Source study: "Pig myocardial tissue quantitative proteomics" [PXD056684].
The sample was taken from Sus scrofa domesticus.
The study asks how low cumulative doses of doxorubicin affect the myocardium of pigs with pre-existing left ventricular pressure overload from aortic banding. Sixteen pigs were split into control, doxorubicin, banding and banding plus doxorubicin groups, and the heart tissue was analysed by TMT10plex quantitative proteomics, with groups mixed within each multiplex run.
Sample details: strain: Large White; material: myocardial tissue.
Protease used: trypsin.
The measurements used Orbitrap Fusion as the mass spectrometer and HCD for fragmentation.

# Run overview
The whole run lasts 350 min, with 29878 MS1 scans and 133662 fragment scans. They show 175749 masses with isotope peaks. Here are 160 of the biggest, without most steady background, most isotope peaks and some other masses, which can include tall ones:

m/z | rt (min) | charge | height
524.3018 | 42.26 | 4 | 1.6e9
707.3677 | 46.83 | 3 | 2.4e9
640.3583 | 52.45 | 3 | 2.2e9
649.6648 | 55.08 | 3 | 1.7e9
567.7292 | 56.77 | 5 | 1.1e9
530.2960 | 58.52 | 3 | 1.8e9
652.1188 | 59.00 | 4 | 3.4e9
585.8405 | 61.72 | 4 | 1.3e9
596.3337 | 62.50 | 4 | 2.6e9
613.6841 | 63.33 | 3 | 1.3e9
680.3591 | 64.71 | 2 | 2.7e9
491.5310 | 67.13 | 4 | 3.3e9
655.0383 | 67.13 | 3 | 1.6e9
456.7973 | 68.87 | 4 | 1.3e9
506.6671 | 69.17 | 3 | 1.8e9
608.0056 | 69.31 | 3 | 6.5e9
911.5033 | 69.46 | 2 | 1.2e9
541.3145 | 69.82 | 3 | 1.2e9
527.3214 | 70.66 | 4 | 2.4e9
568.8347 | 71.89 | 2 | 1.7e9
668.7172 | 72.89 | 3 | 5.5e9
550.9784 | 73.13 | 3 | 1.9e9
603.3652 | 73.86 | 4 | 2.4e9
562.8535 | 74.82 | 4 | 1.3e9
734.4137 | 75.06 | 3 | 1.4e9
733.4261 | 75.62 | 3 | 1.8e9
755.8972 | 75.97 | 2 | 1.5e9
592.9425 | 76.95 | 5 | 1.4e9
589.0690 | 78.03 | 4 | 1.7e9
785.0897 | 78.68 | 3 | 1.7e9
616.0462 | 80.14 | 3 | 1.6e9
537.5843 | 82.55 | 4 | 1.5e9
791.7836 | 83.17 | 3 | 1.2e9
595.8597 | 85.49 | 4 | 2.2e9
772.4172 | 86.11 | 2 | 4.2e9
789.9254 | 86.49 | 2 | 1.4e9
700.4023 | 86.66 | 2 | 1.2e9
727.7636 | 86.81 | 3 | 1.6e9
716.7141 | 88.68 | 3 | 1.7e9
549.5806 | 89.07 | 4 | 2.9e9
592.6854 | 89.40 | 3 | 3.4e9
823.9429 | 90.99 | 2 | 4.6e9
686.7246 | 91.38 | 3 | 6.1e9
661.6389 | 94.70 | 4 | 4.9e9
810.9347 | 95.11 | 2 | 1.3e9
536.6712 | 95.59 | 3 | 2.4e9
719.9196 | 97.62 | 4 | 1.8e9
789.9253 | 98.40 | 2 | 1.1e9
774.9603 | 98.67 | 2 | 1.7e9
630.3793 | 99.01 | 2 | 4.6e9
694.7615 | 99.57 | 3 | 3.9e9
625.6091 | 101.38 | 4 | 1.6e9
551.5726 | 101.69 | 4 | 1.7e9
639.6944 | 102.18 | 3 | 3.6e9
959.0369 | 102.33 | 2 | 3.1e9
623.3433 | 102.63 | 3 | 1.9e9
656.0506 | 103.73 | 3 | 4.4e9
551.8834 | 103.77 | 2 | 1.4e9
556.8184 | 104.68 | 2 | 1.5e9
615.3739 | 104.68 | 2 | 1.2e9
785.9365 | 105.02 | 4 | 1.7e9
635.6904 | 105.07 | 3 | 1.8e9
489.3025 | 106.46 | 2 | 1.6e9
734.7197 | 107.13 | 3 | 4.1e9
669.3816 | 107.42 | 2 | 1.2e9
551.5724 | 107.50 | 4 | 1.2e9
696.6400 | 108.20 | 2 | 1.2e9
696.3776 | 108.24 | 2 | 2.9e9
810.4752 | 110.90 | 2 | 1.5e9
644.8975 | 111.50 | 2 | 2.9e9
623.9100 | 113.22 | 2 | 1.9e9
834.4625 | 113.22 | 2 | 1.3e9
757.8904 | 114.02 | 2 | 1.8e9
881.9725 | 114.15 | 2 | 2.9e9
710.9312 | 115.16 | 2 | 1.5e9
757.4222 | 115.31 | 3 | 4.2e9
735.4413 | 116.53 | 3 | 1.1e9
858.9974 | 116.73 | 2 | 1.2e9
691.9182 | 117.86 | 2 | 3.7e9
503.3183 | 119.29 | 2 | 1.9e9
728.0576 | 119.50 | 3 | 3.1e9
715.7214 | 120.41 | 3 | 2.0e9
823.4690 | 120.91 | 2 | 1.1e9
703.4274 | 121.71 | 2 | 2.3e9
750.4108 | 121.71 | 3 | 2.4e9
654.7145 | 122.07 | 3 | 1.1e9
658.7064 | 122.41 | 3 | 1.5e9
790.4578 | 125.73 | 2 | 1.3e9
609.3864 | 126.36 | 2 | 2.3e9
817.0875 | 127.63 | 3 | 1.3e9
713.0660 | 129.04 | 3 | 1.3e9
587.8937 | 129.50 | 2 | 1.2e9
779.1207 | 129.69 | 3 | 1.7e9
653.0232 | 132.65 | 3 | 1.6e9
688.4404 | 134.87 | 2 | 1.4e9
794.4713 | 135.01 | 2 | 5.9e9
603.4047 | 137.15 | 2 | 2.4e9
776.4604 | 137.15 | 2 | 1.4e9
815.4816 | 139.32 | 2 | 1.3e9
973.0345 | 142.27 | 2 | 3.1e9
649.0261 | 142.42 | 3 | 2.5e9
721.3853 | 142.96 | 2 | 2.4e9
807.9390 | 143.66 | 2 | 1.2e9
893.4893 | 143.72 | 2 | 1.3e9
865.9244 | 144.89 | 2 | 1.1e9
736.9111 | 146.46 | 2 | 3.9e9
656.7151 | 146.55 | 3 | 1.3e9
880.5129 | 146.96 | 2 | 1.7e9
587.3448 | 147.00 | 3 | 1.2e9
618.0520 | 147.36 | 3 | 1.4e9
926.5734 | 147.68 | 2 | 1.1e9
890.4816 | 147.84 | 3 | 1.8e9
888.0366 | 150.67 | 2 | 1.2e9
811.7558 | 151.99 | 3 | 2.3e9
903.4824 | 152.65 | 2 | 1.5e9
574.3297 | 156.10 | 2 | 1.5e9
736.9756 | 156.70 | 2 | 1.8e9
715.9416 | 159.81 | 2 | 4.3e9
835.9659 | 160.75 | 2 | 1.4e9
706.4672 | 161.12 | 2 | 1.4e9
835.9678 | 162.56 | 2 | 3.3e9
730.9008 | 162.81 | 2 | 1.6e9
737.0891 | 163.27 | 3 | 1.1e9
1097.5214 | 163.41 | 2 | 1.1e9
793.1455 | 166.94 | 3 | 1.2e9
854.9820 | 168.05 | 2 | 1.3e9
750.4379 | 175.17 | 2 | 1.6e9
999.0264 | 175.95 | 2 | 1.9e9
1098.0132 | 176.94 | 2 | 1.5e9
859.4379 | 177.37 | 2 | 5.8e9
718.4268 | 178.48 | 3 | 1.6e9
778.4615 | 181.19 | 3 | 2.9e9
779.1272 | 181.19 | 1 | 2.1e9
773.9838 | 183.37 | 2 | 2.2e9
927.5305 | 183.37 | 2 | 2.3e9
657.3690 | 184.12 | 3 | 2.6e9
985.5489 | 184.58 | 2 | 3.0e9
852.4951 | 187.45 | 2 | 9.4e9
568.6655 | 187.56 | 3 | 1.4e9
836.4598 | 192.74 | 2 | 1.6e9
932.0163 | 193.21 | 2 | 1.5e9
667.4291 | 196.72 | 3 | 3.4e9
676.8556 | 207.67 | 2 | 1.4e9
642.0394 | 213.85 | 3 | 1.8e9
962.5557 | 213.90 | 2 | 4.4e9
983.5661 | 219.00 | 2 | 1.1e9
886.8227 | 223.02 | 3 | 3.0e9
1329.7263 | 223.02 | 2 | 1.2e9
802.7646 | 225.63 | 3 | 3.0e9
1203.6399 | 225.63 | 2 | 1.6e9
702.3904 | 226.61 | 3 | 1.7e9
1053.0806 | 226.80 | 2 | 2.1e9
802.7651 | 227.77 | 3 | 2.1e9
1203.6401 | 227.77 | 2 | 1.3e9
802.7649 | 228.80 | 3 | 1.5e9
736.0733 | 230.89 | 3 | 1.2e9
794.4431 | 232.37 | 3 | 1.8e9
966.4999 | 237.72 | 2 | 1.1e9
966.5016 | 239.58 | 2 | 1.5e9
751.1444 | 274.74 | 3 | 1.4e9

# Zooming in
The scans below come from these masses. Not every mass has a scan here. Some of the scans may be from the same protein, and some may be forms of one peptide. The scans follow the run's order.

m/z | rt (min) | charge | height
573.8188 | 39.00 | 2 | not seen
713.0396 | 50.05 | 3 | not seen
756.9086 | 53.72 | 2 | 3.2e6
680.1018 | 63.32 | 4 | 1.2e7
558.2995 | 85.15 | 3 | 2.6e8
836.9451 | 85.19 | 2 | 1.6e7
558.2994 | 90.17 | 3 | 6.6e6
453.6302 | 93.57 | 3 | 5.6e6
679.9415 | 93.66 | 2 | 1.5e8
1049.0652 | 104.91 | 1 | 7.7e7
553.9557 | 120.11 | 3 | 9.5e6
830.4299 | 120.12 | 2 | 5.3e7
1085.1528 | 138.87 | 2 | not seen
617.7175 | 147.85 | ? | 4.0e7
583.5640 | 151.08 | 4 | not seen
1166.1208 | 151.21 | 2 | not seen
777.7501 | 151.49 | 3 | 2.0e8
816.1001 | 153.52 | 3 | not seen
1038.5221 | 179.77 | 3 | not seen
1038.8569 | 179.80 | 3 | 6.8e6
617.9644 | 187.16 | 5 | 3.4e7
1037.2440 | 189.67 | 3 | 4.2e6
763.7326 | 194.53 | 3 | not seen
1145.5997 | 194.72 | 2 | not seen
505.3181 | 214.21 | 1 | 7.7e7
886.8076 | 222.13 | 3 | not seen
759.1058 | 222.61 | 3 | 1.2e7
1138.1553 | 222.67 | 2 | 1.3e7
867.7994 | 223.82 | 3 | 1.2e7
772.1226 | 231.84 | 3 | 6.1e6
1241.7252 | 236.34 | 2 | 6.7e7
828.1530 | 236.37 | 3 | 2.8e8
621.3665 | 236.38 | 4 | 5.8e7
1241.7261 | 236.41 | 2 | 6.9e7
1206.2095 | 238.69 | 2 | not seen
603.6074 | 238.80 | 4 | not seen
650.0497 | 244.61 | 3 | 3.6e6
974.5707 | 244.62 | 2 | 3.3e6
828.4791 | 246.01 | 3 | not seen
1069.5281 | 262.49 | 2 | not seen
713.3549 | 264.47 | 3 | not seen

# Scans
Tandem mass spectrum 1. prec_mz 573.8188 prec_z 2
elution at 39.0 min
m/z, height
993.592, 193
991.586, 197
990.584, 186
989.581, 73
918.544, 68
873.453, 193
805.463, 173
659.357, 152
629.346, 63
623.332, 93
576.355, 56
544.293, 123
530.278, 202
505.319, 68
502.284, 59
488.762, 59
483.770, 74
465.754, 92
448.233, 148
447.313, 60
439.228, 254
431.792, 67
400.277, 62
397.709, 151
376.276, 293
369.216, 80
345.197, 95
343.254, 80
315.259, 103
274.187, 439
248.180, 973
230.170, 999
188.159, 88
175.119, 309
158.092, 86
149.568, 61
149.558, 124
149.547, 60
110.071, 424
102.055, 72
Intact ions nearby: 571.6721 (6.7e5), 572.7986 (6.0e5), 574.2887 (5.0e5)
Proposed peptide: [TMT6plex]-GASVDVDVR (probable)
Peak identities:
175.12	y1 +R
274.19	y2 +V
659.36	b5
873.45	b7 +VD
158.09	y1-NH3
230.17	intact tag

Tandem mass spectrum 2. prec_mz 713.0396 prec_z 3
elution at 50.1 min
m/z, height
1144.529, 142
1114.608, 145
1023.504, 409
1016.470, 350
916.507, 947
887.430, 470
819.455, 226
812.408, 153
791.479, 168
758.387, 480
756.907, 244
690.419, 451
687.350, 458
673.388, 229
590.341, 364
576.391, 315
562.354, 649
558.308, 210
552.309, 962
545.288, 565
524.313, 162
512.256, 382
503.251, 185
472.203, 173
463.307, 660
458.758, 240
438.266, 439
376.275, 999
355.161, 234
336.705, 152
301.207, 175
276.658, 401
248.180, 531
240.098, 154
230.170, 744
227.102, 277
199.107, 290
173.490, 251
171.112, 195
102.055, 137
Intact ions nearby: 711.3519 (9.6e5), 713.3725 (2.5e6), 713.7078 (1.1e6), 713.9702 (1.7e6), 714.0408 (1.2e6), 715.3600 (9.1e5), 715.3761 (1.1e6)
Proposed peptide: [TMT6plex]-AHNPTGTDPTPEQWK[TMT6plex] (secure)
Peak identities:
376.28	y1 +K[TMT6plex]
562.35	y2 +W
690.42	y3 +Q
819.46	y4 +E
916.51	y5 +P
458.76	y5^2
1114.61	y7 +PT
301.21	b1 +[TMT6plex]-A
438.27	b2 +H
552.31	b3 +N
276.66	b3^2
1023.50	b8
512.26	b8^2
673.39	y3-NH3
503.25	b8-H2O^2
524.31	a3
171.11	int(PT-CO)
199.11	int(PT)
227.10	int(PE)
355.16	int(PEQ)
472.20	int(PTGTD)
102.06	Imm-E
230.17	intact tag

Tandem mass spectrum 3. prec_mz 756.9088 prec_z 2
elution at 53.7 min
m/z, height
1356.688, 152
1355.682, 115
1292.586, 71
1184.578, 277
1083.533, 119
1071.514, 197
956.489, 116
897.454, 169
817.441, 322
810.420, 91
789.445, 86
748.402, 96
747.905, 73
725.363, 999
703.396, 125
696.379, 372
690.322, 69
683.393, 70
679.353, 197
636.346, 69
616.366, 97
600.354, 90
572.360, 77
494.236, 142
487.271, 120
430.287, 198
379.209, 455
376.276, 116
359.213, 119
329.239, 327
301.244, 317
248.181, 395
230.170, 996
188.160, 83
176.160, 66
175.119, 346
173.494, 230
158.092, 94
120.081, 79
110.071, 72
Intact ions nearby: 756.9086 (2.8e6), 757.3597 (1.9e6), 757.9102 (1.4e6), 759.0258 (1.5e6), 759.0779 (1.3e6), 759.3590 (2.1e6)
Proposed peptide: [TMT6plex]-VTWSNPPAQGAR (secure)
Peak identities:
175.12	y1 +R
696.38	y7
810.42	y8 +N
897.45	y9 +S
1083.53	y10 +W
1184.58	y11 +T
329.24	b1 +[TMT6plex]-V
430.29	b2 +T
616.37	b3 +W
703.40	b4 +S
817.44	b5 +N
158.09	y1-NH3
679.35	y7-NH3
301.24	a1
789.45	a5
747.91	prec-H2O^2
748.40	prec-NH3^2
230.17	intact tag

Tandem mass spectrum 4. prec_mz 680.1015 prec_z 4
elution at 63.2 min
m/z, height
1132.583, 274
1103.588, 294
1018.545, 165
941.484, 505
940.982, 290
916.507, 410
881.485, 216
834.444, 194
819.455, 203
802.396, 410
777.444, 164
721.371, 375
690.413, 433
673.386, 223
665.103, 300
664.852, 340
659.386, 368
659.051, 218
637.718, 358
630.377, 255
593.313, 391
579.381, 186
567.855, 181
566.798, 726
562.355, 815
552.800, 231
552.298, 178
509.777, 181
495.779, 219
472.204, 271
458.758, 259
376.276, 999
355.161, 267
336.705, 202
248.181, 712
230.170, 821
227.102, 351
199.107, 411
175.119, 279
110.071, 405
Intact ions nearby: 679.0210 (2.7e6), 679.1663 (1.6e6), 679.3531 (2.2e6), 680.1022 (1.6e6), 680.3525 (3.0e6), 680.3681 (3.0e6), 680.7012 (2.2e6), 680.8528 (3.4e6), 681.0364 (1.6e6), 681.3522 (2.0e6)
Against scan 2, this peptide measures about 580.28 Da heavier. Recurring here: that scan's y1, y2, y3, y4, y5 and y5^2. Shifted by that mass, divided by the ion's charge: scan 2's b1 to 881.49 (b6 here), b2 to 1018.55 (b7 here), b3 to 1132.58 (b8 here), b3^2 to 566.80 (b8^2 here), b8^2 to 802.40 (b13^2 here).
Proposed peptide: [TMT6plex]-VLHAC[Carbamidomethyl]AHNPTGTDPTPEQWK[TMT6plex] (secure)
Peak identities:
376.28	y1 +K[TMT6plex]
562.36	y2 +W
690.41	y3 +Q
819.46	y4 +E
916.51	y5 +P
458.76	y5^2
579.38	b3 +[TMT6plex]-VLH
881.49	b6 +AC[Carbamidomethyl]A
1018.55	b7 +H
509.78	b7^2
1132.58	b8 +N
566.80	b8^2
802.40	b13^2
673.39	y3-NH3
199.11	int(PT)
227.10	int(PE)
355.16	int(PEQ)
472.20	int(PTGTD)
110.07	Imm-H
230.17	intact tag

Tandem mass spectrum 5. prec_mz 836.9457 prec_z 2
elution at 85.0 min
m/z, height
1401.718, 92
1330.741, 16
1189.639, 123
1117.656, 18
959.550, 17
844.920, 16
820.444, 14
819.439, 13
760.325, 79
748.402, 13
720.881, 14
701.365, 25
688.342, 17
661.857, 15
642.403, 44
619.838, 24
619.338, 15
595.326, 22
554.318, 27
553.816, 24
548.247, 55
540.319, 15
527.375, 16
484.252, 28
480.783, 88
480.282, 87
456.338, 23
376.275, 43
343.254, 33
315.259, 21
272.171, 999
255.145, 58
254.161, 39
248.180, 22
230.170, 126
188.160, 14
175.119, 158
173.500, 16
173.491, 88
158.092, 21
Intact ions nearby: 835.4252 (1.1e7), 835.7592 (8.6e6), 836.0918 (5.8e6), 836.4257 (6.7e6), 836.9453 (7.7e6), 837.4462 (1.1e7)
Proposed peptide: [TMT6plex]-LIADFREDPDPR (secure)
Peak identities:
175.12	y1 +R
272.17	y2 +P
484.25	y4 +PD
343.25	b1 +[TMT6plex]-L
456.34	b2 +I
527.38	b3 +A
642.40	b4 +D
1189.64	b8
595.33	b8^2
1401.72	b10 +PD
701.37	b10^2
158.09	y1-NH3
254.16	y2-H2O
255.15	y2-NH3
315.26	a1
548.25	int(DFRE)
230.17	intact tag

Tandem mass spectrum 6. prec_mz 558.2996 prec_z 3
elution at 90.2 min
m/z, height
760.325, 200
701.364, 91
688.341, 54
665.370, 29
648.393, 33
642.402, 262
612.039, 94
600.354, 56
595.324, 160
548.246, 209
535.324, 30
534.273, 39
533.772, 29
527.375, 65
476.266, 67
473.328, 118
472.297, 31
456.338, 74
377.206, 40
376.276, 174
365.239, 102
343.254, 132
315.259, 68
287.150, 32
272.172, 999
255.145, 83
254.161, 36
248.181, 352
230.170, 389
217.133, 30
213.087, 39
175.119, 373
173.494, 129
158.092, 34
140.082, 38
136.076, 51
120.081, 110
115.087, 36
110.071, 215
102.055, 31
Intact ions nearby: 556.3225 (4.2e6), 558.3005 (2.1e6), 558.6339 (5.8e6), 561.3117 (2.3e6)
The same neutral mass as scan 5, at another charge, but 5 min later. Shared peaks include that scan's b1, b2, b3, b4, b8^2, b10^2, y1 and y2.
Proposed peptide: [TMT6plex]-LIADFREDPDPR (secure)
Peak identities:
175.12	y1 +R
272.17	y2 +P
343.25	b1 +[TMT6plex]-L
456.34	b2 +I
527.38	b3 +A
642.40	b4 +D
595.32	b8^2
701.36	b10^2 +PD
158.09	y1-NH3
254.16	y2-H2O
255.15	y2-NH3
315.26	a1
213.09	int(DP)
548.25	int(DFRE)
102.06	Imm-E
120.08	Imm-F
230.17	intact tag

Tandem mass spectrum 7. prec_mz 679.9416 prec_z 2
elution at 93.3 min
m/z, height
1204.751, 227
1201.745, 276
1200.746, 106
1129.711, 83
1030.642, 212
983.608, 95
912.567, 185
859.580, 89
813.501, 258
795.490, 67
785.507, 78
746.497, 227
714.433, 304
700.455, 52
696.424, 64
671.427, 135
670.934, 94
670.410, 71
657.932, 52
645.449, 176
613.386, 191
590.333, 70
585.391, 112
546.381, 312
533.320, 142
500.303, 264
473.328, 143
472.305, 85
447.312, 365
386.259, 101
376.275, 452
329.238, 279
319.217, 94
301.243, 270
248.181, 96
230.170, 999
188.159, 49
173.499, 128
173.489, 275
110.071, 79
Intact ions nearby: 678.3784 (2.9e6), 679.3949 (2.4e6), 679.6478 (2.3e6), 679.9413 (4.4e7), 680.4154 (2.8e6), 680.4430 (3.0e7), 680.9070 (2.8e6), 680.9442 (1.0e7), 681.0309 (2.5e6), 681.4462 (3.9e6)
Proposed peptide: [TMT6plex]-VGNLTVVAK[TMT6plex] (secure)
Peak identities:
376.28	y1 +K[TMT6plex]
447.31	y2 +A
546.38	y3 +V
645.45	y4 +V
746.50	y5 +T
859.58	y6 +L
1030.64	y8 +GN
329.24	b1 +[TMT6plex]-V
386.26	b2 +G
500.30	b3 +N
613.39	b4 +L
714.43	b5 +T
813.50	b6 +V
912.57	b7 +V
983.61	b8 +A
696.42	b5-H2O
795.49	b6-H2O
301.24	a1
472.31	a3
585.39	a4
785.51	a6
670.93	prec-H2O^2
671.43	prec-NH3^2
230.17	intact tag

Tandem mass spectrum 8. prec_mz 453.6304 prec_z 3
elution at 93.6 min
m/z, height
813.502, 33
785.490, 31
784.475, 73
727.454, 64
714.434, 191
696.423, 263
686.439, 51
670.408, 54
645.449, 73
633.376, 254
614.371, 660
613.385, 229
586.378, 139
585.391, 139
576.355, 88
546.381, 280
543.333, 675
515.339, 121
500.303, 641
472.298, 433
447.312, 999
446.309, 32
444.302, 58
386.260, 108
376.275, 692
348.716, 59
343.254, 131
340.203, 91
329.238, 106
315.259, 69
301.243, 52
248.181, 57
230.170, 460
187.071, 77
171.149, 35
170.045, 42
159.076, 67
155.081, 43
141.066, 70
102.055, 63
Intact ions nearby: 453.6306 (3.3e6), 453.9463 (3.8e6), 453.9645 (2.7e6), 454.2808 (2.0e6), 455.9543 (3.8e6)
Same neutral mass as scan 7, at another charge and at about the same time. The peaks in common include scan 7's b3, b4, b5, b6, y1, y2, y3 and y4.
Proposed peptide: [TMT6plex]-VGNLTVVAK[TMT6plex] (secure)
Peak identities:
376.28	y1 +K[TMT6plex]
447.31	y2 +A
546.38	y3 +V
645.45	y4 +V
329.24	b1 +[TMT6plex]-V
386.26	b2 +G
500.30	b3 +N
613.39	b4 +L
714.43	b5 +T
813.50	b6 +V
696.42	b5-H2O
301.24	a1
585.39	a4
686.44	a5
230.17	intact tag

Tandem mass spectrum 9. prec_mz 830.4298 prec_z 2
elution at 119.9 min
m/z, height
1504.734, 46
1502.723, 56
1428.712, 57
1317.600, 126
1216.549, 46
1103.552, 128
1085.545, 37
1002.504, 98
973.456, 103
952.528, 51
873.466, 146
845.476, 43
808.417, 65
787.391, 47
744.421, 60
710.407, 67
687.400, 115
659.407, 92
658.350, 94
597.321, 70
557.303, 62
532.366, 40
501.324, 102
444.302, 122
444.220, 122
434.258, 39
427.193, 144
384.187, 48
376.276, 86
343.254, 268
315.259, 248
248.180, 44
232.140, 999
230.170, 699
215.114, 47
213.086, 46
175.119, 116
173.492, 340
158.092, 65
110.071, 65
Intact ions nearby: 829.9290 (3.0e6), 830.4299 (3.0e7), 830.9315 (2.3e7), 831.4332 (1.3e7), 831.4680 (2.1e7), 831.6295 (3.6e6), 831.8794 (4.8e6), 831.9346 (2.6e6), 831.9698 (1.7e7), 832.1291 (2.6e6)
Proposed peptide: [TMT6plex]-ITGWGEETLPDGR (secure)
Peak identities:
175.12	y1 +R
232.14	y2 +G
444.22	y4 +PD
557.30	y5 +L
658.35	y6 +T
787.39	y7 +E
973.46	y9 +GE
1216.55	y11 +GW
1317.60	y12 +T
343.25	b1 +[TMT6plex]-I
444.30	b2 +T
501.32	b3 +G
687.40	b4 +W
744.42	b5 +G
873.47	b6 +E
1002.50	b7 +E
1103.55	b8 +T
1428.71	b11 +LPD
158.09	y1-NH3
215.11	y2-NH3
427.19	y4-NH3
1085.55	b8-H2O
315.26	a1
659.41	a4
845.48	a6
213.09	int(PD)
230.17	intact tag

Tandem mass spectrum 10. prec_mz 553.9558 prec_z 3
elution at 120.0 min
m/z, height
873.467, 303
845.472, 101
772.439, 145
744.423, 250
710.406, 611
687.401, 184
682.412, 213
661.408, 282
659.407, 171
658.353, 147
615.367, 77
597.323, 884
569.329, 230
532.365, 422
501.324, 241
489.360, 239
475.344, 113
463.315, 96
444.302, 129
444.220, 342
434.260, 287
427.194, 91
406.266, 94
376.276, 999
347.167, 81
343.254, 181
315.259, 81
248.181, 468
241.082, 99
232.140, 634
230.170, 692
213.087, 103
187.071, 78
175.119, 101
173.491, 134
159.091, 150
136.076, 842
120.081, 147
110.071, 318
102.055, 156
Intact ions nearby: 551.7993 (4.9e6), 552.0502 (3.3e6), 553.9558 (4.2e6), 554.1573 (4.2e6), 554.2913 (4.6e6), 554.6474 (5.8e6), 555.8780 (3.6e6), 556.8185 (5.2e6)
Same neutral mass as scan 9, at another charge and at about the same time. Shared peaks include scan 9's b3, b4, b5, b6, y1, y2, y4 and y6.
Proposed peptide: [TMT6plex]-ITGWGEETLPDGR (secure)
Peak identities:
175.12	y1 +R
232.14	y2 +G
347.17	y3 +D
444.22	y4 +P
658.35	y6 +TL
343.25	b1 +[TMT6plex]-I
444.30	b2 +T
501.32	b3 +G
687.40	b4 +W
744.42	b5 +G
873.47	b6 +E
427.19	y4-NH3
315.26	a1
659.41	a4
845.47	a6
102.06	Imm-E
159.09	Imm-W
230.17	intact tag
Probable second peptide in the scan: [TMT6plex]-GFYIYQEGVK[TMT6plex] (3+, m/z 554.65): y1 376.28, b2 434.26, y2 475.34, y3 532.37, b3 597.32, y4 661.41, b4 710.41

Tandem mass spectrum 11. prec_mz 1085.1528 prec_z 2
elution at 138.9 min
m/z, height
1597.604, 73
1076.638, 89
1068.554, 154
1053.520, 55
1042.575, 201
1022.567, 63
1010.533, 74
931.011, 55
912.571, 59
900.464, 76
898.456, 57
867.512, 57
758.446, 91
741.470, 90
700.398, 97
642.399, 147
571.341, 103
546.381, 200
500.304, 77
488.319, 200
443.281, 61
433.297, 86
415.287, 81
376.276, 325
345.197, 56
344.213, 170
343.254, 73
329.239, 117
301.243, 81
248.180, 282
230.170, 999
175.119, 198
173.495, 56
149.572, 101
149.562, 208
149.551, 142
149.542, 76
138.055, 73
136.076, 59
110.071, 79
Compared with scan 7, this peptide measures about 810.42 Da heavier. Shared peaks include scan 7's b1, b3 and b7.
Proposed peptide: [TMT6plex]-VGNLTVVAK[TMT6plex]EPDSILR (probable)
Peak identities:
175.12	y1 +R
488.32	y4 +SIL
700.40	y6 +PD
329.24	b1 +[TMT6plex]-V
500.30	b3 +GN
912.57	b7
301.24	a1
1076.64	prec-NH3^2
230.17	intact tag

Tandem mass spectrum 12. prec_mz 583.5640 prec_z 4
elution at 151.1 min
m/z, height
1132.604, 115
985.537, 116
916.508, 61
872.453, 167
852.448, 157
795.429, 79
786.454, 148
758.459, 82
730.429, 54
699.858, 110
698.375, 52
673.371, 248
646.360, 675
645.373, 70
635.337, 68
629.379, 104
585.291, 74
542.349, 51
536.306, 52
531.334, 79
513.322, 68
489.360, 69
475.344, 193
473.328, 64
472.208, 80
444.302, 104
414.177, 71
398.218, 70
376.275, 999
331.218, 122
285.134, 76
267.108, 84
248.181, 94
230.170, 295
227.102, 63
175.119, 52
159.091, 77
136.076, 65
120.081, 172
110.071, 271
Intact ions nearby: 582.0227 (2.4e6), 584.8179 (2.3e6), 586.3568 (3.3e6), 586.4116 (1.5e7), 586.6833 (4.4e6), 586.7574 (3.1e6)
Proposed peptide: [TMT6plex]-TLSDPELFHEWTGNVK[TMT6plex] (secure)
Peak identities:
376.28	y1 +K[TMT6plex]
475.34	y2 +V
331.22	b1 +[TMT6plex]-T
444.30	b2 +L
531.33	b3 +S
646.36	b4 +D
872.45	b6 +PE
985.54	b7 +L
1132.60	b8 +F
635.34	b9^2 +H
699.86	b10^2 +E
629.38	y4-NH3
730.43	y5-NH3
916.51	y6-NH3
513.32	b3-H2O
227.10	int(PE)
267.11	int(HE)
285.13	int(FH)
398.22	int(LFH)
414.18	int(FHE)
110.07	Imm-H
120.08	Imm-F
159.09	Imm-W
230.17	intact tag
Probable second peptide in the scan: [TMT6plex]-DIASGLIGPLIHC[Carbamidomethyl]R (3+, m/z 584.33): y1 175.12, y3 472.21, y4 585.29, b5 673.37, y5 698.38, b6 786.45, y6 795.43, y7 852.45

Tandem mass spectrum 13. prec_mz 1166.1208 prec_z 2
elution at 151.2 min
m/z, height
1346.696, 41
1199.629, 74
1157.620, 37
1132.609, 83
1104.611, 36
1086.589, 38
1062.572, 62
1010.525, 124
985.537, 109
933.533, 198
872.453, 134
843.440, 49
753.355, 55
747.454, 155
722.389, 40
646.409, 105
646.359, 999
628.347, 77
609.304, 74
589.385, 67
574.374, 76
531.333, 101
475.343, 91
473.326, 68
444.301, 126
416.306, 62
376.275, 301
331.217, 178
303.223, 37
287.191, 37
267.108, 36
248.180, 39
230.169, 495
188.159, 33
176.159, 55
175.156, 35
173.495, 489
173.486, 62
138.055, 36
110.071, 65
The same neutral mass as scan 12, at another charge and at about the same time. The peaks in common include scan 12's b2, b3, b4, b6, b7, b8, y1 and y2.
Proposed peptide: [TMT6plex]-TLSDPELFHEWTGNVK[TMT6plex] (secure)
Peak identities:
376.28	y1 +K[TMT6plex]
475.34	y2 +V
589.39	y3 +N
646.41	y4 +G
747.45	y5 +T
933.53	y6 +W
1062.57	y7 +E
1199.63	y8 +H
1346.70	y9 +F
843.44	y12^2 +PEL
331.22	b1 +[TMT6plex]-T
444.30	b2 +L
531.33	b3 +S
646.36	b4 +D
872.45	b6 +PE
985.54	b7 +L
1132.61	b8 +F
628.35	b4-H2O
303.22	a1
416.31	a2
1104.61	a8
267.11	int(HE)
753.36	int(PELFHE)
110.07	Imm-H
230.17	intact tag

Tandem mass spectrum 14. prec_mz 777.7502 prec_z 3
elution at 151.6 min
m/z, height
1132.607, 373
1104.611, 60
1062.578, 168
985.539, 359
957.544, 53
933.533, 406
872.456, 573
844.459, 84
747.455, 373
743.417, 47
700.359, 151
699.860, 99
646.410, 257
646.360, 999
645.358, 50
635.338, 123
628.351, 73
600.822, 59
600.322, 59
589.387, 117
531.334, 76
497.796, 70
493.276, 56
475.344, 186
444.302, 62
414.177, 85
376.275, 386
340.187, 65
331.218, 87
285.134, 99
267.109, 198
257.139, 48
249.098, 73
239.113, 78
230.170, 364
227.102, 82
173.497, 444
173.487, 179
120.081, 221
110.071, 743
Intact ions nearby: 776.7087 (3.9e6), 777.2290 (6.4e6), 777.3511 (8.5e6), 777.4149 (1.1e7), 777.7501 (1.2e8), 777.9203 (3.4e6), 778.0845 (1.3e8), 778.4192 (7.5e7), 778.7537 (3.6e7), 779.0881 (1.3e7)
Same neutral mass as scan 13, in a different charge state and at about the same time. Shared peaks include scan 13's b8, y1, y2, y3, y4, y5, y6 and y7.
Proposed peptide: [TMT6plex]-TLSDPELFHEWTGNVK[TMT6plex] (secure)
Peak identities:
376.28	y1 +K[TMT6plex]
475.34	y2 +V
589.39	y3 +N
646.41	y4 +G
747.46	y5 +T
933.53	y6 +W
1062.58	y7 +E
600.32	y8^2 +H
331.22	b1 +[TMT6plex]-T
444.30	b2 +L
531.33	b3 +S
646.36	b4 +D
743.42	b5 +P
872.46	b6 +E
985.54	b7 +L
1132.61	b8 +F
635.34	b9^2 +H
699.86	b10^2 +E
628.35	b4-H2O
844.46	a6
957.54	a7
1104.61	a8
227.10	int(PE)
239.11	int(HE-CO)
249.10	int(HE-H2O)
257.14	int(FH-CO)
267.11	int(HE)
285.13	int(FH)
340.19	int(PEL)
414.18	int(FHE)
110.07	Imm-H
120.08	Imm-F
230.17	intact tag
600.82	y8^2 isotope
700.36	b10^2 isotope

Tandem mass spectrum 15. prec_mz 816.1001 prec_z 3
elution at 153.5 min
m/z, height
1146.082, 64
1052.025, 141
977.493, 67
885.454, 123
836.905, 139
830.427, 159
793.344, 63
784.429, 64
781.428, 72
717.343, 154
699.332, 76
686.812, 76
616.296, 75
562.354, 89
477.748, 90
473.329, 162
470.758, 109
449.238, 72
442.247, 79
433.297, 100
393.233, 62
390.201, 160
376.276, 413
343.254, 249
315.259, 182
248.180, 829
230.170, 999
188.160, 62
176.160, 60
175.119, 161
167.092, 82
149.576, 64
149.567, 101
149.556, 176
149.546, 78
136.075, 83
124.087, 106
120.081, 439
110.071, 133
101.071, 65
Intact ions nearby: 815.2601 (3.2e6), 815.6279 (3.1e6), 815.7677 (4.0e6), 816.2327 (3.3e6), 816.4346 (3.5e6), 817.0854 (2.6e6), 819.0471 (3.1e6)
Proposed peptide: [TMT6plex]-IPSEGGDLQSNLVFEEIGRR at M+1 (uncertain)
Peak identities:
175.12	y1 +R
1052.03	y19^2
343.25	b1 +[TMT6plex]-I
885.45	b7
315.26	a1
101.07	Imm-Q
120.08	Imm-F
230.17	intact tag

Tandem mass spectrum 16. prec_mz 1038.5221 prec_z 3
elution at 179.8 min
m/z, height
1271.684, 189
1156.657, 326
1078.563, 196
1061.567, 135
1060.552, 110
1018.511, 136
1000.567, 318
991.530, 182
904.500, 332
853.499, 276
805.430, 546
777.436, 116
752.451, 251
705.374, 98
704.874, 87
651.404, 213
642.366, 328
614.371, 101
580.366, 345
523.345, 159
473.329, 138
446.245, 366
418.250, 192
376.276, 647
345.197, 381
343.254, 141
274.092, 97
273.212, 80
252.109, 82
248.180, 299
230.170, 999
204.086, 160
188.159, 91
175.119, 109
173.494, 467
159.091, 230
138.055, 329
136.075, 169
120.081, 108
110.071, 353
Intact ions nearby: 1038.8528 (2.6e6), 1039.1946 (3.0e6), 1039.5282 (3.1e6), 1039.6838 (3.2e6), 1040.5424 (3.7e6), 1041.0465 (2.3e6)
Proposed peptide: [TMT6plex]-DTPVYVSSPTWENHN[Deamidated]GVFTTAGFK[TMT6plex] (secure)
Peak identities:
376.28	y1 +K[TMT6plex]
523.35	y2 +F
580.37	y3 +G
651.40	y4 +A
752.45	y5 +T
853.50	y6 +T
1000.57	y7 +F
1156.66	y9 +GV
1271.68	y10 +N[Deamidated]
704.87	y11^2 +H
1018.51	y16^2
345.20	b1 +[TMT6plex]-D
446.25	b2 +T
642.37	b4 +PV
805.43	b5 +Y
904.50	b6 +V
991.53	b7 +S
1078.56	b8 +S
1060.55	b8-H2O
418.25	a2
614.37	a4
777.44	a5
252.11	int(NH)
110.07	Imm-H
120.08	Imm-F
136.08	Imm-Y
159.09	Imm-W
230.17	intact tag
705.37	y11^2 isotope

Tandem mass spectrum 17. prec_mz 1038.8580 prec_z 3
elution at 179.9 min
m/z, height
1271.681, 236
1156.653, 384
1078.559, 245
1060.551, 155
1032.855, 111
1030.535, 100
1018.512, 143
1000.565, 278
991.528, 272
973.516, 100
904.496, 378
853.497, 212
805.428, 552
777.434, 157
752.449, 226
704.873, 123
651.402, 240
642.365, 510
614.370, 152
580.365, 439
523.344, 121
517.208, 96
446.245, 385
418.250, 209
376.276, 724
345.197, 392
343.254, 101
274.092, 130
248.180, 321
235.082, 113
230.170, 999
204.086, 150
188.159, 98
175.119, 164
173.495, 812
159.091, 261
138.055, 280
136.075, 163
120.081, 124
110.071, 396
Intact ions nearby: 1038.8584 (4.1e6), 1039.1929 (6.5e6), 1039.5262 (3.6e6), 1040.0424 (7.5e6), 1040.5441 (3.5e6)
Proposed peptide: [TMT6plex]-DTPVYVSSPTWENHN[Deamidated]GVFTTAGFK[TMT6plex] at M+1 (probable)
Peak identities:
376.28	y1 +K[TMT6plex]
523.34	y2 +F
580.37	y3 +G
651.40	y4 +A
752.45	y5 +T
853.50	y6 +T
1000.57	y7 +F
1156.65	y9 +GV
1271.68	y10 +N[Deamidated]
704.87	y11^2 +H
1018.51	y16^2
345.20	b1 +[TMT6plex]-D
446.25	b2 +T
642.37	b4 +PV
805.43	b5 +Y
904.50	b6 +V
991.53	b7 +S
1078.56	b8 +S
973.52	b7-H2O
1060.55	b8-H2O
418.25	a2
614.37	a4
777.43	a5
1032.86	prec-NH3^3
110.07	Imm-H
120.08	Imm-F
136.08	Imm-Y
159.09	Imm-W
230.17	intact tag

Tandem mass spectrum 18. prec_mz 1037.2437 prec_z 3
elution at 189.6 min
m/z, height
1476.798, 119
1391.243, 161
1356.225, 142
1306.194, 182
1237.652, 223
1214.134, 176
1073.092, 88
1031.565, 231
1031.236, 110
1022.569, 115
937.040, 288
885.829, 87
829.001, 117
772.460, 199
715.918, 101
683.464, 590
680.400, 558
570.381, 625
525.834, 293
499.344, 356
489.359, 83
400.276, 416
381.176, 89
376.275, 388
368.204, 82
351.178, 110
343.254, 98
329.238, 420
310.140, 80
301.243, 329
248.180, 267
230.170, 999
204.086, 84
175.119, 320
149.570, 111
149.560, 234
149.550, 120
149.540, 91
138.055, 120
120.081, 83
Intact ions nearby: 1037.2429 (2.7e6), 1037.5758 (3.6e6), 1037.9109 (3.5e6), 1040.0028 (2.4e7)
Proposed peptide: [TMT6plex]-VAVAIPNRPPDAILTDTTSLNQAALYR (probable)
Peak identities:
175.12	y1 +R
1237.65	y11
1214.13	y22^2
1306.19	y24^2 +AI
1391.24	y26^2 +AV
329.24	b1 +[TMT6plex]-V
400.28	b2 +A
499.34	b3 +V
570.38	b4 +A
683.46	b5 +I
525.83	b8^2 +PNR
680.40	b11^2 +PPD
715.92	b12^2 +A
772.46	b13^2 +I
829.00	b14^2 +L
937.04	b16^2 +TD
1073.09	b19-NH3^2
301.24	a1
1031.24	prec-H2O^3
1031.57	prec-NH3^3
310.14	int(PPD)
368.20	int(PNR)
381.18	int(PPDA)
230.17	intact tag

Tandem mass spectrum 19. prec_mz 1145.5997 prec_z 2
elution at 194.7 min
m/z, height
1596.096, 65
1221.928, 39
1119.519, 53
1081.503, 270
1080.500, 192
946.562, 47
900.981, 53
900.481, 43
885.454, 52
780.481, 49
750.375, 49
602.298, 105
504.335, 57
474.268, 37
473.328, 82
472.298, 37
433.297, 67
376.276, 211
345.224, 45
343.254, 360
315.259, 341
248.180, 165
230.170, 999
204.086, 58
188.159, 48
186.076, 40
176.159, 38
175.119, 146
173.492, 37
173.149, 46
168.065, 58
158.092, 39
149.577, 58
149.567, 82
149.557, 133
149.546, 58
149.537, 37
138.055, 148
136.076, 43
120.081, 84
Proposed peptide: [TMT6plex]-IPSEGGDLQSNLVFEEIGR at M+1 (probable)
Peak identities:
175.12	y1 +R
345.22	y3 +IG
474.27	y4 +E
750.38	y6 +FE
343.25	b1 +[TMT6plex]-I
885.45	b7
158.09	y1-NH3
315.26	a1
120.08	Imm-F
230.17	intact tag

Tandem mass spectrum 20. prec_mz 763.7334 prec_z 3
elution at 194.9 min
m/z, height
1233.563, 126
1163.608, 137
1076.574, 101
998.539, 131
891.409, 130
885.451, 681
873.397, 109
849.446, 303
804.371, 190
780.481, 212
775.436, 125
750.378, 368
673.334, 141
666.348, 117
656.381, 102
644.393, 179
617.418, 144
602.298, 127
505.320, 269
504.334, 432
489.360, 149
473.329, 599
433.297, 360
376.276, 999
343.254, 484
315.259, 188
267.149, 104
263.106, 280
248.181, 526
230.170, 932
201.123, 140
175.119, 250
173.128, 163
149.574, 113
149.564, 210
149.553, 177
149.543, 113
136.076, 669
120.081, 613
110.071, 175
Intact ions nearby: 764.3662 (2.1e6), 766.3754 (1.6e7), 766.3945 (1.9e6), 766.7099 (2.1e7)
Proposed peptide: [TMT6plex]-IPSEGGDLQSNLVFEEIGR (secure)
Peak identities:
175.12	y1 +R
750.38	y6
849.45	y7 +V
1076.57	y9 +NL
1163.61	y10 +S
343.25	b1 +[TMT6plex]-I
656.38	b4 +PSE
885.45	b7 +GGD
998.54	b8 +L
315.26	a1
120.08	Imm-F
230.17	intact tag
Probable second peptide in the scan: [TMT6plex]-GEADAMSLDGGYIYIAGK[TMT6plex] (3+, m/z 763.73): y1 376.28, y2 433.30, y3 504.33, b4 602.30, y4 617.42, b5 673.33, y5 780.48, b6 804.37, b7 891.41, b11 1233.56

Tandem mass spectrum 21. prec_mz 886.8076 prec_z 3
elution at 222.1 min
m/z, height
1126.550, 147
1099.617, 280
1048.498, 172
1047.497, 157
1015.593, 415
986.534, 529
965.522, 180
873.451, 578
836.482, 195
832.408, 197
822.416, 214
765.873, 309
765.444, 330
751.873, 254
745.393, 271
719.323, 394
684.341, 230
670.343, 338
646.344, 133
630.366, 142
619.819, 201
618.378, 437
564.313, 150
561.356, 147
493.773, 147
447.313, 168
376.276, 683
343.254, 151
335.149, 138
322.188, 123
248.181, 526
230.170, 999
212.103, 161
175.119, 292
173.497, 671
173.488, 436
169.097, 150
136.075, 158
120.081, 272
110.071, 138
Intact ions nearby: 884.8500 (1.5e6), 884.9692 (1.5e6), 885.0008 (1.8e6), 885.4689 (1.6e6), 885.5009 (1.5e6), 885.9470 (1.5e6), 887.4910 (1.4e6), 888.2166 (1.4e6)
Proposed peptide: [TMT6plex]-IANDSSLNH[Carbamidomethyl]EYLPILGLAEFR (outside chance)
Peak identities:
175.12	y1 +R
322.19	y2 +F
1015.59	y9
343.25	b1 +[TMT6plex]-I
619.82	b9^2
684.34	b10^2 +E
765.87	b11^2 +Y
822.42	b12^2 +L
110.07	Imm-H
120.08	Imm-F
136.08	Imm-Y
230.17	intact tag

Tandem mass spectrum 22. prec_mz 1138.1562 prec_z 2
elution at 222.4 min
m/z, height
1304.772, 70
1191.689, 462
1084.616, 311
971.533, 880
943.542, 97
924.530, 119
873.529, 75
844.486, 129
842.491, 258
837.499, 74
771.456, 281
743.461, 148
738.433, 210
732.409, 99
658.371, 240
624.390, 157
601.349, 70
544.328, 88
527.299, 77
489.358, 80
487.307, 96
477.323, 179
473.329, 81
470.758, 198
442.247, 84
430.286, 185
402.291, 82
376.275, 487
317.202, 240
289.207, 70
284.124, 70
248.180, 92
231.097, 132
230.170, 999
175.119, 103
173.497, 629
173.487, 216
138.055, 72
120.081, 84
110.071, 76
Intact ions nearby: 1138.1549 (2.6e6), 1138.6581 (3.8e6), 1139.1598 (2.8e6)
Proposed peptide: [TMT6plex]-SLGGGGLAEIPGLSVNFTK[TMT6plex] (secure)
Peak identities:
376.28	y1 +K[TMT6plex]
477.32	y2 +T
624.39	y3 +F
738.43	y4 +N
837.50	y5 +V
924.53	y6 +S
1191.69	y9 +PGL
1304.77	y10 +I
317.20	b1 +[TMT6plex]-S
430.29	b2 +L
487.31	b3 +G
544.33	b4 +G
601.35	b5 +G
658.37	b6 +G
771.46	b7 +L
842.49	b8 +A
971.53	b9 +E
1084.62	b10 +I
289.21	a1
402.29	a2
743.46	a7
943.54	a9
120.08	Imm-F
230.17	intact tag

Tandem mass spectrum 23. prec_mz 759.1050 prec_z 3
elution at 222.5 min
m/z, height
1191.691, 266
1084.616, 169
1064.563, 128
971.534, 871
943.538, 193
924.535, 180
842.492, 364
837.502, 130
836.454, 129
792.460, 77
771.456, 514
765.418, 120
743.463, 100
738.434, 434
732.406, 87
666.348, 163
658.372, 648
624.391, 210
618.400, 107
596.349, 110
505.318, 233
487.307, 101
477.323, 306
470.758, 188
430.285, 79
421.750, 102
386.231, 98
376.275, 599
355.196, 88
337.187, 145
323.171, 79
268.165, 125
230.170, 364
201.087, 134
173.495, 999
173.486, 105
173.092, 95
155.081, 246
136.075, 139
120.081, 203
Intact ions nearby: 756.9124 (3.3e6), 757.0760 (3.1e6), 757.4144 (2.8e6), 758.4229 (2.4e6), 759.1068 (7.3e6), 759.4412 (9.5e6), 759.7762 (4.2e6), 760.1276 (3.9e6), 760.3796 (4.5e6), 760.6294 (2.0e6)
The same neutral mass as scan 22, at another charge and at about the same time. Recurring here: scan 22's b10, y1, y2, y3, y4, y5, y6 and y9.
Proposed peptide: [TMT6plex]-SLGGGGLAEIPGLSVNFTK[TMT6plex] (secure)
Peak identities:
376.28	y1 +K[TMT6plex]
477.32	y2 +T
624.39	y3 +F
738.43	y4 +N
837.50	y5 +V
924.54	y6 +S
1191.69	y9 +PGL
596.35	y9^2
430.29	b2 +[TMT6plex]-SL
487.31	b3 +G
658.37	b6 +GGG
771.46	b7 +L
842.49	b8 +A
971.53	b9 +E
1084.62	b10 +I
743.46	a7
943.54	a9
155.08	int(PG)
173.09	int(AE-CO)
201.09	int(AE)
268.17	int(IPG)
355.20	int(PGLS)
120.08	Imm-F
230.17	intact tag

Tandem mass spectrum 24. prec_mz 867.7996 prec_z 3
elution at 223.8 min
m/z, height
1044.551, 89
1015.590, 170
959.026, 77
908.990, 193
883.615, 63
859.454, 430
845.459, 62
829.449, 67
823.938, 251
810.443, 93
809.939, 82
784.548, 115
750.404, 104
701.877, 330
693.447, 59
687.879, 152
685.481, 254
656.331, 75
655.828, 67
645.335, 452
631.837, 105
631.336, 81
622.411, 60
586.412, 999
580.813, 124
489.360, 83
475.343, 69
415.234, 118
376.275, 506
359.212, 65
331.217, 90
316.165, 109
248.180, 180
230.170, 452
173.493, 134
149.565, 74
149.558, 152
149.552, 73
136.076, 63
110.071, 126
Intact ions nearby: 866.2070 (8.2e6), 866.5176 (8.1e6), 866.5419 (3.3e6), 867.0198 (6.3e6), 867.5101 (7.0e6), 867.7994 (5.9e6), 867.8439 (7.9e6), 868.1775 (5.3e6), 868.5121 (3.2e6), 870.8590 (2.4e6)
Proposed peptide: [TMT6plex]-IANDSSLNHEYLPILGLAEFR (uncertain)
Peak identities:
1015.59	y9
1044.55	b8
655.83	b10^2 +HE
701.88	y12-H2O^2
110.07	Imm-H
136.08	Imm-Y
230.17	intact tag
656.33	b10^2 isotope

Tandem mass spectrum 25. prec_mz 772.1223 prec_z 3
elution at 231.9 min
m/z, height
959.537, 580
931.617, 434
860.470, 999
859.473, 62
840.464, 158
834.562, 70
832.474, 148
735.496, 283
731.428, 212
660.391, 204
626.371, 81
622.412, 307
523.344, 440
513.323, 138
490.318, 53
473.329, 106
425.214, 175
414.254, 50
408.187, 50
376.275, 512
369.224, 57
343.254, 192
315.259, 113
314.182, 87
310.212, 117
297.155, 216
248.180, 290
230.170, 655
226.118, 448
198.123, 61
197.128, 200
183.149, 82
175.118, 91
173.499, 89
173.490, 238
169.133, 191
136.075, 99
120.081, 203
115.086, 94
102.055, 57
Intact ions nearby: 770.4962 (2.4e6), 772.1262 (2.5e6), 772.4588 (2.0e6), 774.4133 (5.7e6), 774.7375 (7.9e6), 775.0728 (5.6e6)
Proposed peptide: [TMT6plex]-PSVFAEVPQAQPVLVFK[TMT6plex] (secure)
Peak identities:
376.28	y1 +K[TMT6plex]
523.34	y2 +F
622.41	y3 +V
735.50	y4 +L
834.56	y5 +V
931.62	y6 +P
414.25	b2 +[TMT6plex]-PS
513.32	b3 +V
660.39	b4 +F
731.43	b5 +A
860.47	b6 +E
959.54	b7 +V
832.47	a6
169.13	int(VP-CO)
197.13	int(VP)
198.12	int(PQ-CO)
226.12	int(PQ)
297.16	int(PQA)
310.21	int(PVL)
425.21	int(PQAQ)
102.06	Imm-E
120.08	Imm-F
230.17	intact tag

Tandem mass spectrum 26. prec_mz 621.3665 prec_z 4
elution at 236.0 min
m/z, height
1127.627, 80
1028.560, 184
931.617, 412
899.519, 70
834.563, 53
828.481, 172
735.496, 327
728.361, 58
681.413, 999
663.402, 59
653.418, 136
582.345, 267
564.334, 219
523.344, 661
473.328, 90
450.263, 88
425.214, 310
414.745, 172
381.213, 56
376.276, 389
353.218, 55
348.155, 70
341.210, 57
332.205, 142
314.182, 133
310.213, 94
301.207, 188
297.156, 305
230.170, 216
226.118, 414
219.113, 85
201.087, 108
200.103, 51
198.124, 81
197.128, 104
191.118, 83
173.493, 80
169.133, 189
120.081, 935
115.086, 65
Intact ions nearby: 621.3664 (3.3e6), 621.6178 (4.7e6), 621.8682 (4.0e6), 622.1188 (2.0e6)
Relative to scan 25, the neutral mass is about 168.09 Da heavier. The peaks in common include scan 25's y1, y2, y4, y5 and y6. Moved by the same mass: that scan's b2 to 582.35 (b4 here), b3 to 681.41 (b5 here), b4 to 828.48 (b6 here), b5 to 899.52 (b7 here), b6 to 1028.56 (b8 here).
Proposed peptide: [TMT6plex]-APPSVFAEVPQAQPVLVFK[TMT6plex] (secure)
Peak identities:
376.28	y1 +K[TMT6plex]
523.34	y2 +F
735.50	y4 +LV
834.56	y5 +V
931.62	y6 +P
301.21	b1 +[TMT6plex]-A
582.35	b4 +PPS
681.41	b5 +V
828.48	b6 +F
899.52	b7 +A
1028.56	b8 +E
1127.63	b9 +V
564.33	b4-H2O
663.40	b5-H2O
653.42	a5
169.13	int(VP-CO)
191.12	int(FA-CO)
197.13	int(VP)
198.12	int(PQ-CO)
200.10	int(QA)
201.09	int(AE)
219.11	int(FA)
226.12	int(PQ)
297.16	int(PQA)
310.21	int(PVL)
348.16	int(FAE)
381.21	int(PPSV)
425.21	int(PQAQ)
120.08	Imm-F
230.17	intact tag

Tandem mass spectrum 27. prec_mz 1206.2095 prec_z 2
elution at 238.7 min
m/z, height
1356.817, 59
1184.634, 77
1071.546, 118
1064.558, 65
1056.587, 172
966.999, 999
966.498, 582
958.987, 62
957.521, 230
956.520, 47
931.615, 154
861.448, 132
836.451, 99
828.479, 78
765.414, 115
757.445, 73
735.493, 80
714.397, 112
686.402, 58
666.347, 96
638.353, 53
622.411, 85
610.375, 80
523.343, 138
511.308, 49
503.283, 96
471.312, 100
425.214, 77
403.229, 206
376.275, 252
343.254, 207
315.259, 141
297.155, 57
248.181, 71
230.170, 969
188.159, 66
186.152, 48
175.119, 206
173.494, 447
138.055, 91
Relative to scan 26, the neutral mass is about 71.03 Da lighter. The peaks in common include scan 26's y1, y2, y4 and y6. Moved by the same mass: that scan's b4 to 511.31 (b3 here), b5 to 610.38 (b4 here), b6 to 757.45 (b5 here), b7 to 828.48 (b6 here), b8 to 957.52 (b7 here).
Proposed peptide: [TMT6plex]-PPSVFAEVPQAQPVLVFK[TMT6plex] (secure)
Peak identities:
376.28	y1 +K[TMT6plex]
523.34	y2 +F
622.41	y3 +V
735.49	y4 +L
931.62	y6 +PV
511.31	b3 +[TMT6plex]-PPS
610.38	b4 +V
757.45	b5 +F
828.48	b6 +A
957.52	b7 +E
1056.59	b8 +V
297.16	int(PQA)
425.21	int(PQAQ)
230.17	intact tag

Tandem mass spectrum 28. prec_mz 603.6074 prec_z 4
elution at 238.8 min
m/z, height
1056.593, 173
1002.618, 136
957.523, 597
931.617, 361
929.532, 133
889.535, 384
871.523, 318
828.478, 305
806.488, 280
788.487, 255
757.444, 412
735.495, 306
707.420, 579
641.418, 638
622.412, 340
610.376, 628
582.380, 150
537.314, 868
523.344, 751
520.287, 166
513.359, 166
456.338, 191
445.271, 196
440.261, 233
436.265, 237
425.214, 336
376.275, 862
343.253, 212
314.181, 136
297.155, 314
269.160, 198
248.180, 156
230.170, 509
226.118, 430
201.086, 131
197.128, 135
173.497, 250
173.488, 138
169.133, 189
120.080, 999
The same neutral mass as scan 27, in a different charge state and at about the same time. Recurring here: that scan's b6, b7, b8, y1, y2, y3, y4 and y6.
Proposed peptide: [TMT6plex]-PPSVFAEVPQAQPVLVFK[TMT6plex] (secure)
Peak identities:
376.28	y1 +K[TMT6plex]
523.34	y2 +F
622.41	y3 +V
735.50	y4 +L
931.62	y6 +PV
610.38	b4
757.44	b5 +F
828.48	b6 +A
957.52	b7 +E
1056.59	b8 +V
582.38	a4
929.53	a7
169.13	int(VP-CO)
197.13	int(VP)
201.09	int(AE)
226.12	int(PQ)
297.16	int(PQA)
425.21	int(PQAQ)
120.08	Imm-F
230.17	intact tag

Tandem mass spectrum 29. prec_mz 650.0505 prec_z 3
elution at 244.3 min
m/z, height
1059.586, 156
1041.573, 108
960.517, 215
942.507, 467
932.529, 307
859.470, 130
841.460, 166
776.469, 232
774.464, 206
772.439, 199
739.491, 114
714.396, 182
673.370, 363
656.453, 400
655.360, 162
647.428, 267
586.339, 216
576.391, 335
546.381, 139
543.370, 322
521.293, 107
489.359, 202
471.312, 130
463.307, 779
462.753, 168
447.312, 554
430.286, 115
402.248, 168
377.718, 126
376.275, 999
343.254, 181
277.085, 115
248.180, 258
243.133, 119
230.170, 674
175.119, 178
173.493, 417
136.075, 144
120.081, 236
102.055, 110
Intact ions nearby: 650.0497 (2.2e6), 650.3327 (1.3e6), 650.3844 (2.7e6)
Proposed peptide: [TMT6plex]-IQDSVSTVIEALSK[TMT6plex] (secure)
Peak identities:
376.28	y1 +K[TMT6plex]
463.31	y2 +S
576.39	y3 +L
647.43	y4 +A
776.47	y5 +E
343.25	b1 +[TMT6plex]-I
471.31	b2 +Q
586.34	b3 +D
673.37	b4 +S
772.44	b5 +V
859.47	b6 +S
960.52	b7 +T
1059.59	b8 +V
655.36	b4-H2O
841.46	b6-H2O
942.51	b7-H2O
1041.57	b8-H2O
932.53	a7
243.13	int(IE)
102.06	Imm-E
230.17	intact tag

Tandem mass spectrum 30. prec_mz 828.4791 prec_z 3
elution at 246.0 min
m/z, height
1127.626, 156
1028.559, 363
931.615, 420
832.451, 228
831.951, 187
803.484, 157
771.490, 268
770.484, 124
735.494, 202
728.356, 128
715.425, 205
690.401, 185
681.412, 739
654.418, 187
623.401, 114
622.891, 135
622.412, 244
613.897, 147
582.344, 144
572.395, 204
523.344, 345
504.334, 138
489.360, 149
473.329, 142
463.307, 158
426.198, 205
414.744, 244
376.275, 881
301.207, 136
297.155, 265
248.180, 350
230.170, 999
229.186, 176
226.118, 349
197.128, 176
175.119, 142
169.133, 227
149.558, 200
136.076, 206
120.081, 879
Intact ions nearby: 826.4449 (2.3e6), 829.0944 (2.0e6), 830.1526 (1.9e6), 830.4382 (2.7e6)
Relative to scan 26, the neutral mass is about 0.98 Da heavier. Recurring here: scan 26's b4, b5, b8, b9, y1, y2, y4 and y6.
Proposed peptide: [TMT6plex]-APPSVFAEVPQ[Deamidated]AQPVLVFK[TMT6plex] (uncertain) / [TMT6plex]-APPSVFAEVPQAQ[Deamidated]PVLVFK[TMT6plex] (uncertain)
Peak identities for the first candidate:
376.28	y1 +K[TMT6plex]
523.34	y2 +F
622.41	y3 +V
735.49	y4 +L
931.62	y6 +PV
301.21	b1 +[TMT6plex]-A
582.34	b4 +PPS
681.41	b5 +V
1028.56	b8 +FAE
1127.63	b9 +V
169.13	int(VP-CO)
197.13	int(VP)
226.12	int(QP)
297.16	int(AQP)
426.20	int(PQ[Deamidated]AQ)
120.08	Imm-F
230.17	intact tag

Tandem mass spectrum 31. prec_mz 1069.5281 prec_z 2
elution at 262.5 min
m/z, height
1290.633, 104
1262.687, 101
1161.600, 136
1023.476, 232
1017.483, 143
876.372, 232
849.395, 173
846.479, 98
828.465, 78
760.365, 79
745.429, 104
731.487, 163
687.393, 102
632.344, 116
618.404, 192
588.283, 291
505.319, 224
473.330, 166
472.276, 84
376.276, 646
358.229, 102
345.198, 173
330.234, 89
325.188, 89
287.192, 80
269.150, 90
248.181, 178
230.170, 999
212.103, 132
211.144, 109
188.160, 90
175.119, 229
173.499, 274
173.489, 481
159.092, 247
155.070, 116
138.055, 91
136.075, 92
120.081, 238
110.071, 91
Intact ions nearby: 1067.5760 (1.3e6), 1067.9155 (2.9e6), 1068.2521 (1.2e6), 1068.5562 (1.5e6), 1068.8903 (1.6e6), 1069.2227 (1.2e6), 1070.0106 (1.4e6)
Proposed peptide: [TMT6plex]-GANEC[Carbamidomethyl]DIESFVLGVWGR (probable)
Peak identities:
175.12	y1 +R
687.39	y6
1262.69	y11
287.19	b1 +[TMT6plex]-G
358.23	b2 +A
472.28	b3 +N
876.37	b6 +EC[Carbamidomethyl]D
760.37	y13-H2O^2
330.23	a2
120.08	Imm-F
159.09	Imm-W
230.17	intact tag

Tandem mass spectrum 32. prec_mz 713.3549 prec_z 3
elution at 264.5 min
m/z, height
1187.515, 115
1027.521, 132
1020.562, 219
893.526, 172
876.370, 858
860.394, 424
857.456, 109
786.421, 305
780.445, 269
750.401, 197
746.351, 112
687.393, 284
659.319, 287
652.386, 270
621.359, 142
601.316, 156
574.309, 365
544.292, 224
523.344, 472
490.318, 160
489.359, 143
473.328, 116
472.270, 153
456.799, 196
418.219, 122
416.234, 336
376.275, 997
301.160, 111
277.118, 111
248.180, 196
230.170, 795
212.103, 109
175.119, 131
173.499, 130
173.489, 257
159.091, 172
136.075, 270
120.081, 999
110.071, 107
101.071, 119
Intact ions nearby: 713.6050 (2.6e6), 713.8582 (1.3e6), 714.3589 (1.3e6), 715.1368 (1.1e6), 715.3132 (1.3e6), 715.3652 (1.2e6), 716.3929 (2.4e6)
The same neutral mass as scan 31, in a different charge state, but 2 min later. Shared peaks include that scan's b3, b6, y1 and y6.
Proposed peptide: [TMT6plex]-GANEC[Carbamidomethyl]DIESFVLGVWGR (secure)
Peak identities:
175.12	y1 +R
418.22	y3 +WG
574.31	y5 +GV
687.39	y6 +L
1020.56	y9 +SFV
472.27	b3 +[TMT6plex]-GAN
601.32	b4 +E
876.37	b6 +C[Carbamidomethyl]D
1187.52	b9-H2O
120.08	Imm-F
159.09	Imm-W
230.17	intact tag
Probable second peptide in the scan: [TMT6plex]-LEEAGGATSVQIEMNK[TMT6plex] (3+, m/z 712.38): y1 376.28, y2 490.32, y3 621.36, y4 750.40, b6 786.42, b7 857.46

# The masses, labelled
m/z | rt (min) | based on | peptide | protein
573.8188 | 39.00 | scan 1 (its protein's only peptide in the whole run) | [TMT6plex]-GASVDVDVR | MRPL23 (rests on one peptide)
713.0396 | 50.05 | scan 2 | [TMT6plex]-AHNPTGTDPTPEQWK[TMT6plex] | GOT1
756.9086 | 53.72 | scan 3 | [TMT6plex]-VTWSNPPAQGAR | GOT1
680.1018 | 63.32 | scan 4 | [TMT6plex]-VLHAC[Carbamidomethyl]AHNPTGTDPTPEQWK[TMT6plex] | GOT1
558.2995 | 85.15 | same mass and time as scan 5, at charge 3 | [TMT6plex]-LIADFREDPDPR | GOT1
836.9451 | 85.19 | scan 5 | [TMT6plex]-LIADFREDPDPR | GOT1
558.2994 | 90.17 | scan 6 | [TMT6plex]-LIADFREDPDPR | GOT1
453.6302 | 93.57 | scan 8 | [TMT6plex]-VGNLTVVAK[TMT6plex] | GOT1
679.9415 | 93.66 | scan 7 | [TMT6plex]-VGNLTVVAK[TMT6plex] | GOT1
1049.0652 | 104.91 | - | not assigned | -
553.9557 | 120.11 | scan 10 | [TMT6plex]-ITGWGEETLPDGR | TINAGL1
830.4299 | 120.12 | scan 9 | [TMT6plex]-ITGWGEETLPDGR | TINAGL1
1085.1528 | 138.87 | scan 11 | [TMT6plex]-VGNLTVVAK[TMT6plex]EPDSILR | GOT1
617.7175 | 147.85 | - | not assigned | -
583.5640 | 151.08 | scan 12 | [TMT6plex]-TLSDPELFHEWTGNVK[TMT6plex] | GOT1
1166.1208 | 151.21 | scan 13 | [TMT6plex]-TLSDPELFHEWTGNVK[TMT6plex] | GOT1
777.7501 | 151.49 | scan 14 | [TMT6plex]-TLSDPELFHEWTGNVK[TMT6plex] | GOT1
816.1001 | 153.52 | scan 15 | [TMT6plex]-IPSEGGDLQSNLVFEEIGRR at M+1 (uncertain) | HSD17B4, if the peptide is right
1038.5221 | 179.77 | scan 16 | [TMT6plex]-DTPVYVSSPTWENHN[Deamidated]GVFTTAGFK[TMT6plex] | GOT1
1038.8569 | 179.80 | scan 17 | [TMT6plex]-DTPVYVSSPTWENHN[Deamidated]GVFTTAGFK[TMT6plex] at M+1 | GOT1
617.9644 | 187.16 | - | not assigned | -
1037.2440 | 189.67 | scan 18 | [TMT6plex]-VAVAIPNRPPDAILTDTTSLNQAALYR | HSD17B4
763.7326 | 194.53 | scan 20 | [TMT6plex]-IPSEGGDLQSNLVFEEIGR | HSD17B4
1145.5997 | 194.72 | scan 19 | [TMT6plex]-IPSEGGDLQSNLVFEEIGR at M+1 | HSD17B4
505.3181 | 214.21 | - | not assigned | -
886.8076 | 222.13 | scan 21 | [TMT6plex]-IANDSSLNH[Carbamidomethyl]EYLPILGLAEFR (only a guess) | GOT1, if the peptide is right
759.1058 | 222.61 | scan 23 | [TMT6plex]-SLGGGGLAEIPGLSVNFTK[TMT6plex] | HSD17B4
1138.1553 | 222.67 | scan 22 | [TMT6plex]-SLGGGGLAEIPGLSVNFTK[TMT6plex] | HSD17B4
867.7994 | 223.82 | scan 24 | [TMT6plex]-IANDSSLNHEYLPILGLAEFR (uncertain) | GOT1, if the peptide is right
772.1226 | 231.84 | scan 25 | [TMT6plex]-PSVFAEVPQAQPVLVFK[TMT6plex] | GOT1
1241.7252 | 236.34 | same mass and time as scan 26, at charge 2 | [TMT6plex]-APPSVFAEVPQAQPVLVFK[TMT6plex] | GOT1
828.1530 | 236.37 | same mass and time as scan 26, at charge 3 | [TMT6plex]-APPSVFAEVPQAQPVLVFK[TMT6plex] | GOT1
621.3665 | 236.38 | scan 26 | [TMT6plex]-APPSVFAEVPQAQPVLVFK[TMT6plex] | GOT1
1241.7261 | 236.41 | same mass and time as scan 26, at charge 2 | [TMT6plex]-APPSVFAEVPQAQPVLVFK[TMT6plex] | GOT1
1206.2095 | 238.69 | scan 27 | [TMT6plex]-PPSVFAEVPQAQPVLVFK[TMT6plex] | GOT1
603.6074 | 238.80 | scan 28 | [TMT6plex]-PPSVFAEVPQAQPVLVFK[TMT6plex] | GOT1
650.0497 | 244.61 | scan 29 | [TMT6plex]-IQDSVSTVIEALSK[TMT6plex] | HSD17B4
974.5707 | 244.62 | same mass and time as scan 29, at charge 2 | [TMT6plex]-IQDSVSTVIEALSK[TMT6plex] | HSD17B4
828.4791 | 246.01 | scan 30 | [TMT6plex]-APPSVFAEVPQ[Deamidated]AQPVLVFK[TMT6plex] (site uncertain) | GOT1
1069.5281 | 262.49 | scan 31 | [TMT6plex]-GANEC[Carbamidomethyl]DIESFVLGVWGR | TINAGL1
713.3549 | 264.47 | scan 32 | [TMT6plex]-GANEC[Carbamidomethyl]DIESFVLGVWGR | TINAGL1

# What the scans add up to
- Scans 2, 3, 4, 5, 6, 7, 8, 11, 12, 13, 14, 16, 17, 25, 26, 27, 28 and 30: 11 peptides of Aspartate aminotransferase, cytoplasmic (GOT1, P00503). These scans cover residues 2-32, 131-154, 188-207, 268-283, 294-305 and 310-325 of its 413 residues. Scans 21 and 24 may belong here too.
- Scans 9, 10, 31 and 32: 2 peptides of Tubulointerstitial nephritis antigen like 1 (TINAGL1, A0A8D0UVX6). These scans cover residues 437-449 and 475-491 of its 500 residues.
- Scans 18, 19, 20, 22, 23 and 29: 4 peptides of Peroxisomal multifunctional enzyme type 2 (HSD17B4, A0A4X1UAJ1). These scans cover residues 288-301, 386-404, 481-507 and 616-634 of its 737 residues. Scan 15 may belong here too.